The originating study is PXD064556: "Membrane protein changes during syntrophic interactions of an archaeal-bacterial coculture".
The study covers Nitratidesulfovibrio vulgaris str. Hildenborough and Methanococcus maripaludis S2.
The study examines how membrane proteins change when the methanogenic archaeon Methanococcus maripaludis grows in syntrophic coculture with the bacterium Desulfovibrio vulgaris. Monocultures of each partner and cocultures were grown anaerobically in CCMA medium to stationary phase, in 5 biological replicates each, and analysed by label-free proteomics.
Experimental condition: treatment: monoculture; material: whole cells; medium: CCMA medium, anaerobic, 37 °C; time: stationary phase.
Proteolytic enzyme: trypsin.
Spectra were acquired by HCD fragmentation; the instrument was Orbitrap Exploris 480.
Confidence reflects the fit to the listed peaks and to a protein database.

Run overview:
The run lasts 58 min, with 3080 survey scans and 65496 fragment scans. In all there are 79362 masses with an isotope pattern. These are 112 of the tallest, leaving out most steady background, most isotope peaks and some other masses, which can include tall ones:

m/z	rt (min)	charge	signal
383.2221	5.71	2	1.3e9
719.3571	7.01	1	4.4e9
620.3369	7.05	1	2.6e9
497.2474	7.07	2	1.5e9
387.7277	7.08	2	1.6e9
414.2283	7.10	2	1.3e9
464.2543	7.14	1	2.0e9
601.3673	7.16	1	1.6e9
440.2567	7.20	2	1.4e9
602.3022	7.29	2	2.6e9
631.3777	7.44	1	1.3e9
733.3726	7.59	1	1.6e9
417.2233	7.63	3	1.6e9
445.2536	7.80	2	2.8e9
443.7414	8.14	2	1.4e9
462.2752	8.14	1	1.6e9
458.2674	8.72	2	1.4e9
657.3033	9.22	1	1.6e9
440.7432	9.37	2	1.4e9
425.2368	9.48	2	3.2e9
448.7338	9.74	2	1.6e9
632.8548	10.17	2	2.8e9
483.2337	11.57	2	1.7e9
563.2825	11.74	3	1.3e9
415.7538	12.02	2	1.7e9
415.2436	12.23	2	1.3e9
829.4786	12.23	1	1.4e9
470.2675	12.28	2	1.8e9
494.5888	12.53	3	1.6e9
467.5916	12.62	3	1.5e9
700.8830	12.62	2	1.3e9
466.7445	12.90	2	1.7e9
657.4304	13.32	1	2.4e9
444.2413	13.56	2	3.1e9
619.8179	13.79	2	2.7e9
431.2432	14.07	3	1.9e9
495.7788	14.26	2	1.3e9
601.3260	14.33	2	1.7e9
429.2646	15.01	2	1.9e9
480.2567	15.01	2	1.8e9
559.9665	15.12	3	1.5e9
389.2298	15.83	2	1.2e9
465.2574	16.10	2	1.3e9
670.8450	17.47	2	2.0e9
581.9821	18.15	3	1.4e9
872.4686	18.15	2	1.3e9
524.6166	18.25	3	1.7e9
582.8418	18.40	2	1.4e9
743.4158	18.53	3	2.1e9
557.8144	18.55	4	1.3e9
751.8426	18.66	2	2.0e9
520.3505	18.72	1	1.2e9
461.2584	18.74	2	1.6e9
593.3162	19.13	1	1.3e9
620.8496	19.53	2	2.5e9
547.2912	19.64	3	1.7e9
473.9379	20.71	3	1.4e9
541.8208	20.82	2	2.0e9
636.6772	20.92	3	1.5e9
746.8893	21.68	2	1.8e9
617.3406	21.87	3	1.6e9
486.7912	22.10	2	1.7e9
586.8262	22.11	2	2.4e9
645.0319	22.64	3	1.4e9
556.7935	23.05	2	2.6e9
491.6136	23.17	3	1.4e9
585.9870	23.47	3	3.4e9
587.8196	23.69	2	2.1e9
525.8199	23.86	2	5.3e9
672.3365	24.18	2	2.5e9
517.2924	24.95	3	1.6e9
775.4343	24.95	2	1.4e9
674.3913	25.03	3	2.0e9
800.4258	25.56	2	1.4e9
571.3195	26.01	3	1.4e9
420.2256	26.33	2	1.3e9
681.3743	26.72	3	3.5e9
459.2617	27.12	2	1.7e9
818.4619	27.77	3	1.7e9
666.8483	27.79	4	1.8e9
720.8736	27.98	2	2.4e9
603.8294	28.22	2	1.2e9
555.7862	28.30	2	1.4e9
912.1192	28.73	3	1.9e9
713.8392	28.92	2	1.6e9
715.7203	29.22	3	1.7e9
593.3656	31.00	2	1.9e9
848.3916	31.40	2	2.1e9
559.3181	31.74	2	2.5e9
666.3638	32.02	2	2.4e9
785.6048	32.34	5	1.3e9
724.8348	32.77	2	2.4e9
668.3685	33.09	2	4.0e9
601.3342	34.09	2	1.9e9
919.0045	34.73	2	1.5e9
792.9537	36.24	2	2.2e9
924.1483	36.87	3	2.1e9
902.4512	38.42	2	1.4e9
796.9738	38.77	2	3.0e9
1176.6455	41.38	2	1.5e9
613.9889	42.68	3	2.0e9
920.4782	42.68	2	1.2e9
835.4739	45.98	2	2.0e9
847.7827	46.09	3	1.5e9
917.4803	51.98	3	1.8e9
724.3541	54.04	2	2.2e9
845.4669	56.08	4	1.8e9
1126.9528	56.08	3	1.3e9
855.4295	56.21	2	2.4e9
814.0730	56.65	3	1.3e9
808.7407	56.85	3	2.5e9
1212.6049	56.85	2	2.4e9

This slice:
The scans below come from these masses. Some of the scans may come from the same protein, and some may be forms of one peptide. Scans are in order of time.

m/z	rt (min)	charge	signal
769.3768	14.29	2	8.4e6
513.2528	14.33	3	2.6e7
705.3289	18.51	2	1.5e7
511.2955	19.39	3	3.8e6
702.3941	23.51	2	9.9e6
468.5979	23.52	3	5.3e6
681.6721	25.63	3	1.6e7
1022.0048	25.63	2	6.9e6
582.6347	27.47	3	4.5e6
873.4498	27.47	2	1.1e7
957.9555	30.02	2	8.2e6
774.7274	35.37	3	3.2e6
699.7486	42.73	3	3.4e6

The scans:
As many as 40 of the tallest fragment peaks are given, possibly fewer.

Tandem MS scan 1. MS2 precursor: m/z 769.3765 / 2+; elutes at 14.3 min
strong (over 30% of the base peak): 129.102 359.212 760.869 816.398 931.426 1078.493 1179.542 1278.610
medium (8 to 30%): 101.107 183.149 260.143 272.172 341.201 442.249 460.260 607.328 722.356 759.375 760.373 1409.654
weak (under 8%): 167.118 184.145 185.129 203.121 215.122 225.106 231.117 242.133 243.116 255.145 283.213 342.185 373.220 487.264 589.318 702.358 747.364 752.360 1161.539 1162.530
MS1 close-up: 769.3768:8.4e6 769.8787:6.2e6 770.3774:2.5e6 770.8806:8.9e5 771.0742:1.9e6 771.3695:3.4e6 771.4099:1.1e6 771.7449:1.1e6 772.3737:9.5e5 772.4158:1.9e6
Best match: KMVTFDGGSQNTPR [high]
Protein: dolichyl-phosphooligosaccharide-protein glycotransferase (MMP1424, Q6LXC8)
Explained peaks:
272.172	y2
373.220	y3
487.264	y4
702.358	y6
759.375	y7
816.398	y8
931.426	y9
1078.493	y10
1179.542	y11
1278.610	y12
1409.654	y13
260.143	b2
359.212	b3
460.260	b4
607.328	b5
722.356	b6
255.145	y2-NH3
1161.539	y11-H2O
242.133	b2-H2O
243.116	b2-NH3
341.201	b3-H2O
342.185	b3-NH3
442.249	b4-H2O
589.318	b5-H2O
101.107	a1
760.373	precursor-H2O^2+
760.869	precursor-NH3^2+
203.121	int. MV-CO
231.117	int. MV

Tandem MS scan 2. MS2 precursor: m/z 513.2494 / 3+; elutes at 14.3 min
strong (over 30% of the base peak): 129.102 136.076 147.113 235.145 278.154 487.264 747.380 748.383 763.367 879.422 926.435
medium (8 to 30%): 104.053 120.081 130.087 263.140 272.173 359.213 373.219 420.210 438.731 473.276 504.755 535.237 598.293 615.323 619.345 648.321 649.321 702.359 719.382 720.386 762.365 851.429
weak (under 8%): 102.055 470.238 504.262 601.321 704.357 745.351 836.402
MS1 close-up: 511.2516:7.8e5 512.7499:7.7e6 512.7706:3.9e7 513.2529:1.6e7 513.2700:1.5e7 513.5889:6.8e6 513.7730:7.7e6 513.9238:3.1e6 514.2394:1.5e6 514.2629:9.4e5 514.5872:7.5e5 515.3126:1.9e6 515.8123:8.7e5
The same neutral mass as scan 1, at another charge and at about the same time. Recurring here: scan 1's b3, y2, y3, y4 and y6.
Best match: KMVTFDGGSQNTPR [fairly high]
Protein: dolichyl-phosphooligosaccharide-protein glycotransferase (MMP1424, Q6LXC8)
Explained peaks:
272.173	y2
373.219	y3
487.264	y4
615.323	y5
702.359	y6
359.213	b3
836.402	b8
470.238	y4-NH3
598.293	y5-NH3
104.053	Imm-M
120.081	Imm-F
Likely co-fragmented peptide: VYNLDGSEK (2+, m/z 512.75): y1 147.113, b2 263.140, y4 420.210, y5 535.237, y6 648.321, y7 762.365

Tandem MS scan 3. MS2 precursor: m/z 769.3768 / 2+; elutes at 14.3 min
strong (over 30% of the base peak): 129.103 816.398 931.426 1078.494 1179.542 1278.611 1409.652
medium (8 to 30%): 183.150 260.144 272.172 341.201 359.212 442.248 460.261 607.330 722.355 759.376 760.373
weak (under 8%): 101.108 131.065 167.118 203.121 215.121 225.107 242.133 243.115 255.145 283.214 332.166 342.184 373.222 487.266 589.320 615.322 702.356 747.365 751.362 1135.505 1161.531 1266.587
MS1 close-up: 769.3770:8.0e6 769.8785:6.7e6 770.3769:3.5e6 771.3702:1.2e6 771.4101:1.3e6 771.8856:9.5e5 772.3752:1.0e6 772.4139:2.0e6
Same precursor as scan 1 and at about the same time. Recurring here: scan 1's y6, y7, y8, y9, y10, y11, y12 and y13.
Best match: KMVTFDGGSQNTPR [high]
Protein: dolichyl-phosphooligosaccharide-protein glycotransferase (MMP1424, Q6LXC8)
Explained peaks:
272.172	y2
373.222	y3
487.266	y4
615.322	y5
702.356	y6
759.376	y7
816.398	y8
931.426	y9
1078.494	y10
1179.542	y11
1278.611	y12
1409.652	y13
260.144	b2
359.212	b3
460.261	b4
607.330	b5
722.355	b6
1266.587	b12
255.145	y2-NH3
1161.531	y11-H2O
242.133	b2-H2O
243.115	b2-NH3
341.201	b3-H2O
342.184	b3-NH3
442.248	b4-H2O
589.320	b5-H2O
101.108	a1
760.373	precursor-H2O^2+
332.166	int. MVT

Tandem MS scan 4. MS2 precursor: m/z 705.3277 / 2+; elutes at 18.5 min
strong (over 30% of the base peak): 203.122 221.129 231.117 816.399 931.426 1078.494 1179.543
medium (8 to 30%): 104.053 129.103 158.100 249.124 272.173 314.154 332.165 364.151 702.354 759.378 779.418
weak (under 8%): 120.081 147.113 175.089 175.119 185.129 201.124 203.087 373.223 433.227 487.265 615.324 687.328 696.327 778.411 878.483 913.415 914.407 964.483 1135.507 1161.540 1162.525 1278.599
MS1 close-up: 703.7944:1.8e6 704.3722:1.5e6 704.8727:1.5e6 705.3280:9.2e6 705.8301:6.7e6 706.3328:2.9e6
Compared with scan 2, this peptide measures about 128.09 Da lighter. Shared peaks include scan 2's y2, y3, y4, y5 and y6.
Best match: MVTFDGGSQNTPR [high]
Protein: dolichyl-phosphooligosaccharide-protein glycotransferase (MMP1424, Q6LXC8)
Explained peaks:
175.119	y1
272.173	y2
373.223	y3
487.265	y4
615.324	y5
702.354	y6
759.378	y7
816.399	y8
931.426	y9
1078.494	y10
1179.543	y11
231.117	b2
332.165	b3
913.415	y9-H2O
914.407	y9-NH3
1161.540	y11-H2O
1162.525	y11-NH3
314.154	b3-H2O
203.122	a2
696.327	precursor-H2O^2+
201.124	int. VT
221.129	int. TF-CO
249.124	int. TF
364.151	int. TFD
104.053	Imm-M
120.081	Imm-F

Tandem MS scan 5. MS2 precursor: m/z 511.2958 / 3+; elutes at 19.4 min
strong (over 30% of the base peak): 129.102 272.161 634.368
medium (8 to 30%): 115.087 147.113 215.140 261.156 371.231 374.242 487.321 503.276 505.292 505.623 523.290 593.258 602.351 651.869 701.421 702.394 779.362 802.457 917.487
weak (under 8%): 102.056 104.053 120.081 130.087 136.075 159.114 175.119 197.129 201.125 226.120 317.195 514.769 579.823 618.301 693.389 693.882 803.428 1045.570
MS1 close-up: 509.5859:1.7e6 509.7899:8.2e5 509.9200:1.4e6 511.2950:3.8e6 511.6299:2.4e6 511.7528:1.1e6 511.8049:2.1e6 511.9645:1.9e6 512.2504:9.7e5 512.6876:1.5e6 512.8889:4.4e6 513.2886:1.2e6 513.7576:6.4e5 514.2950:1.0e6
Best match: KTGSIKDTVDILNK [high]
Protein: dolichyl-phosphooligosaccharide-protein glycotransferase (MMP1424, Q6LXC8)
Explained peaks:
147.113	y1
261.156	y2
374.242	y3
487.321	y4
602.351	y5
701.421	y6
802.457	y7
917.487	y8
651.869	y12^2+
702.394	y13^2+
1045.570	b10
523.290	b10^2+
579.823	b11^2+
693.389	b13^2+
129.102	y1-H2O
130.087	y1-NH3
693.882	y13-NH3^2+
514.769	b10-NH3^2+
505.292	precursor-H2O^3+
505.623	precursor-NH3^3+

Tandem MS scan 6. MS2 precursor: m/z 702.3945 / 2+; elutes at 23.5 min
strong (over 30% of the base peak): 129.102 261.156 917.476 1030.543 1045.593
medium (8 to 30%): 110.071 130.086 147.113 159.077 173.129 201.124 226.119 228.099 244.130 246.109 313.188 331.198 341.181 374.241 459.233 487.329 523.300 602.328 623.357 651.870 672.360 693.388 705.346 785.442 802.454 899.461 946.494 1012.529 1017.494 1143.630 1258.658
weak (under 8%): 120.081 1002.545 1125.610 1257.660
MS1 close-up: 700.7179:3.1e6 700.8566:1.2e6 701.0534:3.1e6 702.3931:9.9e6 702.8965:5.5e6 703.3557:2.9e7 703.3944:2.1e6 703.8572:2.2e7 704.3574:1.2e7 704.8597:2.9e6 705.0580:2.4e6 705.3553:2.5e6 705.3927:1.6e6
Against scan 5, the neutral mass is about 128.09 Da lighter. Shared peaks include that scan's y1, y2, y3, y4 and y12^2+. Moved by the same mass, divided by the ion's charge: scan 5's b10^2+ to 459.233 (b9^2+ here).
Best match: TGSIKDTVDILNK [high]
Protein: dolichyl-phosphooligosaccharide-protein glycotransferase (MMP1424, Q6LXC8)
Explained peaks:
147.113	y1
261.156	y2
374.241	y3
487.329	y4
1045.593	y9
523.300	y9^2+
623.357	y11^2+
651.870	y12^2+
159.077	b2
246.109	b3
459.233	b9^2+
1030.543	b10
1143.630	b11
1257.660	b12
129.102	y1-H2O
130.086	y1-NH3
244.130	y2-NH3
785.442	y7-NH3
228.099	b3-H2O
341.181	b4-H2O
1012.529	b10-H2O
1125.610	b11-H2O
1002.545	a10
693.388	precursor-H2O^2+
173.129	int. SI-CO
201.124	int. SI
1258.658	b12 iso1

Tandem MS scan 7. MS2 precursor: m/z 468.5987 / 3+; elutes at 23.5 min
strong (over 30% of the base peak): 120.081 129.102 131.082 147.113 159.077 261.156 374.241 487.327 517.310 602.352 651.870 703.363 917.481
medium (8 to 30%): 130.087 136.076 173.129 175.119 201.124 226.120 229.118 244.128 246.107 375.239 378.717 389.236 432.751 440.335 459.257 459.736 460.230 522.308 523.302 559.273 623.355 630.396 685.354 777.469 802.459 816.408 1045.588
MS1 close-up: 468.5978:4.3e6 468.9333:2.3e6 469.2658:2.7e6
Same neutral mass as scan 6, at another charge and at about the same time. Recurring here: scan 6's y1, y2, y3, y4, y9, y9^2+, y11^2+ and y12^2+.
Best match: TGSIKDTVDILNK [high]
Protein: dolichyl-phosphooligosaccharide-protein glycotransferase (MMP1424, Q6LXC8)
Explained peaks:
147.113	y1
261.156	y2
131.082	y2^2+
374.241	y3
487.327	y4
602.352	y5
802.459	y7
917.481	y8
459.257	y8^2+
1045.588	y9
523.302	y9^2+
623.355	y11^2+
651.870	y12^2+
159.077	b2
246.107	b3
703.363	b7
129.102	y1-H2O
130.087	y1-NH3
244.128	y2-NH3
685.354	b7-H2O
173.129	int. SI-CO
201.124	int. SI
229.118	int. DI

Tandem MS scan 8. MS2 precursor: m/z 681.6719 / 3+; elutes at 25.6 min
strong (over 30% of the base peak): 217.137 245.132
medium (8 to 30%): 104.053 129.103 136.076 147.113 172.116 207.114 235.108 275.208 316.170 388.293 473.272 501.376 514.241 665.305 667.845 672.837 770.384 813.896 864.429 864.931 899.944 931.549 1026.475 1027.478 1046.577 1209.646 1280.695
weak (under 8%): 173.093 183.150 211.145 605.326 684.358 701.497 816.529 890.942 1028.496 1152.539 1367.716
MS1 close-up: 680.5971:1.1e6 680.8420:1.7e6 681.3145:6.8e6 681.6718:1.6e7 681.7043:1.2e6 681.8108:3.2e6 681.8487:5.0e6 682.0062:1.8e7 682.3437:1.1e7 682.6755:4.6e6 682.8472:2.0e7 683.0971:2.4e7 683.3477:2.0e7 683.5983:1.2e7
Best match: MLATSGDSAYDDDSILIKK [high]
Protein: dolichyl-phosphooligosaccharide-protein glycotransferase (MMP1424, Q6LXC8)
Explained peaks:
147.113	y1
275.208	y2
388.293	y3
501.376	y4
701.497	y6
816.529	y7
931.549	y8
1046.577	y9
1209.646	y10
605.326	y10^2+
1367.716	y12
684.358	y12^2+
770.384	y14^2+
813.896	y15^2+
864.429	y16^2+
899.944	y17^2+
245.132	b2
316.170	b3
129.103	y1-H2O
890.942	y17-H2O^2+
217.137	a2
173.093	int. AT
207.114	int. AY-CO
235.108	int. AY
104.053	Imm-M
136.076	Imm-Y
864.931	y16^2+ iso1

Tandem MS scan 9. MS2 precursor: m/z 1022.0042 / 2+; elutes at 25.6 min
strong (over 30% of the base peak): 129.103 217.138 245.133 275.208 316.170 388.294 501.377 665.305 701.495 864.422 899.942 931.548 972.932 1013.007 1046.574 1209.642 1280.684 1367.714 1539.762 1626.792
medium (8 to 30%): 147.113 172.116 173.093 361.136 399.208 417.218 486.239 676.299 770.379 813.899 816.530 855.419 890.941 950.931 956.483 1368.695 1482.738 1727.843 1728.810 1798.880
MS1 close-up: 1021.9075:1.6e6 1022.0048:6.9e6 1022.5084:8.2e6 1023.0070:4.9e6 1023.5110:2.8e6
The same neutral mass as scan 8, at another charge and at about the same time. The peaks in common include that scan's y8, y9, y10, y12, y14^2+, y15^2+, y16^2+ and y17^2+.
Best match: MLATSGDSAYDDDSILIKK [high]
Protein: dolichyl-phosphooligosaccharide-protein glycotransferase (MMP1424, Q6LXC8)
Explained peaks:
147.113	y1
275.208	y2
388.294	y3
501.377	y4
701.495	y6
931.548	y8
1046.574	y9
1209.642	y10
1280.684	y11
1367.714	y12
1482.738	y13
1539.762	y14
770.379	y14^2+
1626.792	y15
813.899	y15^2+
1727.843	y16
864.422	y16^2+
1798.880	y17
899.942	y17^2+
956.483	y18^2+
245.133	b2
316.170	b3
417.218	b4
676.299	b7
129.103	y1-H2O
855.419	y16-H2O^2+
890.941	y17-H2O^2+
399.208	b4-H2O
486.239	b5-H2O
217.138	a2
1013.007	precursor-H2O^2+
173.093	int. AT
361.136	int. TSGD

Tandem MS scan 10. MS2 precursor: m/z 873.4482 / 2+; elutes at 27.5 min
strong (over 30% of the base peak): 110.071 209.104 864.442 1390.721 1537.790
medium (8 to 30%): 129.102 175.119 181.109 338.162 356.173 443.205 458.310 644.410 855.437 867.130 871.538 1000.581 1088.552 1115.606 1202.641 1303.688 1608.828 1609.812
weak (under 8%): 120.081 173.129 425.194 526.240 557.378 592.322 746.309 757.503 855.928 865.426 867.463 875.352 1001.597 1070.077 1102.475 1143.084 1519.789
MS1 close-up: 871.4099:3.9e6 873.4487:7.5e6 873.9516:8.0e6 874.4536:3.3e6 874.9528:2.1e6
Best match: HAFSTSDENLSVGILR [high]
Protein: dolichyl-phosphooligosaccharide-protein glycotransferase (MMP1424, Q6LXC8)
Explained peaks:
175.119	y1
458.310	y4
557.378	y5
644.410	y6
871.538	y8
1000.581	y9
1115.606	y10
1202.641	y11
1303.688	y12
1390.721	y13
1537.790	y14
1608.828	y15
209.104	b2
356.173	b3
443.205	b4
746.309	b7
875.352	b8
1102.475	b10
1519.789	y14-H2O
338.162	b3-H2O
425.194	b4-H2O
526.240	b5-H2O
181.109	a2
864.442	precursor-H2O^2+
110.071	Imm-H
120.081	Imm-F

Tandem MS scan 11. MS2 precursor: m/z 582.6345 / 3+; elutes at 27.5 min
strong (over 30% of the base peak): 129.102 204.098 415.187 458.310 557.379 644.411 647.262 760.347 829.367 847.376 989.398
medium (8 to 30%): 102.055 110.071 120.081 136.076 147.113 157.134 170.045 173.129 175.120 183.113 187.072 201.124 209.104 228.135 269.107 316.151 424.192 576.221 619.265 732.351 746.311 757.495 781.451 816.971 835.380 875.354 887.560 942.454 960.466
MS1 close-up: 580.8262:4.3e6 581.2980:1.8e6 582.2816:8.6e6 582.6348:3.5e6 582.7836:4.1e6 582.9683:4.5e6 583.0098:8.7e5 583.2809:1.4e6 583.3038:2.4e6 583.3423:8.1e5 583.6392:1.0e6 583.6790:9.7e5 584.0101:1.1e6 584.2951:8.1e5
The same neutral mass as scan 10, at another charge and at about the same time. The peaks in common include scan 10's b2, b7, b8, y1, y4, y5 and y6.
Best match: HAFSTSDENLSVGILR [high]
Protein: dolichyl-phosphooligosaccharide-protein glycotransferase (MMP1424, Q6LXC8)
Explained peaks:
175.120	y1
458.310	y4
557.379	y5
644.411	y6
757.495	y7
209.104	b2
746.311	b7
875.354	b8
989.398	b9
102.055	Imm-E
110.071	Imm-H
120.081	Imm-F

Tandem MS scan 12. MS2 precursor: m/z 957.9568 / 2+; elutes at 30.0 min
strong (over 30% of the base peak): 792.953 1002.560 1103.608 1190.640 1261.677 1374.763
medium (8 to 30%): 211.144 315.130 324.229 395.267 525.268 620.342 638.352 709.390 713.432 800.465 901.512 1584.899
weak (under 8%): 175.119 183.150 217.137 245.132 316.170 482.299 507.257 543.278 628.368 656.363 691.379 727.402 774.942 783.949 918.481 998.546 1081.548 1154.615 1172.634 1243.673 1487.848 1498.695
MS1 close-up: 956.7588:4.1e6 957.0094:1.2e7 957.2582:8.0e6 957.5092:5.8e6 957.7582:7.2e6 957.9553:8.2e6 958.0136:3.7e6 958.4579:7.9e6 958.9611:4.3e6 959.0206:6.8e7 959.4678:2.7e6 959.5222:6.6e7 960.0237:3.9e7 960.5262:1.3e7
Against scan 9, this peptide measures about 128.09 Da lighter. Recurring here: that scan's b2 and b3. Shifted by that mass: that scan's y9 to 918.481 (y8 here), y10 to 1081.548 (y9 here), y15 to 1498.695 (y14 here).
Best match: MLATSGDSAYDDDSILIK [fairly high]
Protein: dolichyl-phosphooligosaccharide-protein glycotransferase (MMP1424, Q6LXC8)
Explained peaks:
918.481	y8
1081.548	y9
1498.695	y14
245.132	b2
316.170	b3
217.137	a2

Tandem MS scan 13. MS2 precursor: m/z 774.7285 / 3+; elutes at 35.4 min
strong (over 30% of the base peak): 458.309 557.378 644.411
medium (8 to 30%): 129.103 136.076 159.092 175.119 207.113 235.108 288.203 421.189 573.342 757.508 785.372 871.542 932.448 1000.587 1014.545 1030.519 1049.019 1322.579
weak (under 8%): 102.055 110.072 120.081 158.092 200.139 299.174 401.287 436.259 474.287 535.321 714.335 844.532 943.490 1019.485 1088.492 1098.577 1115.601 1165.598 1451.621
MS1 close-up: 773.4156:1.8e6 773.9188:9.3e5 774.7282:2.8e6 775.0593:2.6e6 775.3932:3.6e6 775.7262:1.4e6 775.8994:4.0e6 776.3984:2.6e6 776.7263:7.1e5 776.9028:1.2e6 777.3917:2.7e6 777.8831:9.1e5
Compared with scan 10, the neutral mass is about 576.28 Da heavier. The peaks in common include scan 10's y1, y4, y5, y6, y8, y9 and y10. Shifted by that mass: that scan's b2 to 785.372 (b7 here), b3 to 932.448 (b8 here), b4 to 1019.485 (b9 here), b7 to 1322.579 (b12 here), b8 to 1451.621 (b13 here).
Best match: AYWVGHAFSTSDENLSVGILR [high]
Protein: dolichyl-phosphooligosaccharide-protein glycotransferase (MMP1424, Q6LXC8)
Explained peaks:
175.119	y1
288.203	y2
401.287	y3
458.309	y4
557.378	y5
644.411	y6
757.508	y7
871.542	y8
1000.587	y9
1115.601	y10
235.108	b2
421.189	b3
714.335	b6
785.372	b7
932.448	b8
1019.485	b9
1322.579	b12
1451.621	b13
158.092	y1-NH3
1098.577	y10-NH3
207.113	a2
102.055	Imm-E
110.072	Imm-H
120.081	Imm-F
136.076	Imm-Y
159.092	Imm-W

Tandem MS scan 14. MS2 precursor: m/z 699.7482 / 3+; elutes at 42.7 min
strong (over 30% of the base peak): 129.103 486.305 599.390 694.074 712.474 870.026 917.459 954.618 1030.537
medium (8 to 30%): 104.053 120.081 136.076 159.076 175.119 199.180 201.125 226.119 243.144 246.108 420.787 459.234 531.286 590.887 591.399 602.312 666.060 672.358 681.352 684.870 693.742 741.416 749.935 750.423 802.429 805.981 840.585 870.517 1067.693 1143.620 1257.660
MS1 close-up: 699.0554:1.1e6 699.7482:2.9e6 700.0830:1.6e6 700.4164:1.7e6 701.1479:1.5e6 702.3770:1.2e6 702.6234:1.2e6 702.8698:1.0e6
Relative to scan 6, the neutral mass is about 693.45 Da heavier. Recurring here: that scan's b2, b3, b9^2+, b10, b11 and b12. Moved by the same mass, divided by the ion's charge: scan 6's y2 to 954.618 (y8 here), y3 to 1067.693 (y9 here), y9^2+ to 870.026 (y15^2+ here).
Best match: TGSIKDTVDILNKILPLTR [high]
Protein: dolichyl-phosphooligosaccharide-protein glycotransferase (MMP1424, Q6LXC8)
Explained peaks:
175.119	y1
486.305	y4
599.390	y5
712.474	y6
420.787	y7^2+
954.618	y8
1067.693	y9
590.887	y10^2+
805.981	y14^2+
870.026	y15^2+
159.076	b2
246.108	b3
602.312	b6
802.429	b8
917.459	b9
459.234	b9^2+
1030.537	b10
1143.620	b11
1257.660	b12
749.935	b14^2+
684.870	b13-NH3^2+
741.416	b14-NH3^2+
693.742	precursor-H2O^3+
694.074	precursor-NH3^3+
201.125	int. SI
243.144	int. NK

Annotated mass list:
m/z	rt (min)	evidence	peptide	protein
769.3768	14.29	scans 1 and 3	KMVTFDGGSQNTPR	dolichyl-phosphooligosaccharide-protein glycotransferase (Q6LXC8)
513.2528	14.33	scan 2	KMVTFDGGSQNTPR	dolichyl-phosphooligosaccharide-protein glycotransferase (Q6LXC8)
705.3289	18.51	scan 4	MVTFDGGSQNTPR	dolichyl-phosphooligosaccharide-protein glycotransferase (Q6LXC8)
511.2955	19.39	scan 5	KTGSIKDTVDILNK	dolichyl-phosphooligosaccharide-protein glycotransferase (Q6LXC8)
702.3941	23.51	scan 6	TGSIKDTVDILNK	dolichyl-phosphooligosaccharide-protein glycotransferase (Q6LXC8)
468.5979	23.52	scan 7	TGSIKDTVDILNK	dolichyl-phosphooligosaccharide-protein glycotransferase (Q6LXC8)
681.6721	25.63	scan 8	MLATSGDSAYDDDSILIKK	dolichyl-phosphooligosaccharide-protein glycotransferase (Q6LXC8)
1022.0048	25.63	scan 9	MLATSGDSAYDDDSILIKK	dolichyl-phosphooligosaccharide-protein glycotransferase (Q6LXC8)
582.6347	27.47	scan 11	HAFSTSDENLSVGILR	dolichyl-phosphooligosaccharide-protein glycotransferase (Q6LXC8)
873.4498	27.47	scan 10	HAFSTSDENLSVGILR	dolichyl-phosphooligosaccharide-protein glycotransferase (Q6LXC8)
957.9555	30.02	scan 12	MLATSGDSAYDDDSILIK	dolichyl-phosphooligosaccharide-protein glycotransferase (Q6LXC8)
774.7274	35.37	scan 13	AYWVGHAFSTSDENLSVGILR	dolichyl-phosphooligosaccharide-protein glycotransferase (Q6LXC8)
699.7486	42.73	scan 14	TGSIKDTVDILNKILPLTR	dolichyl-phosphooligosaccharide-protein glycotransferase (Q6LXC8)

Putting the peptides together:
- Scans 1, 2, 3, 4, 5, 6, 7, 8, 9, 10, 11, 12, 13 and 14: 9 peptides of dolichyl-phosphooligosaccharide-protein glycotransferase (MMP1424, Q6LXC8). These scans cover residues 552-624 of its 852 residues.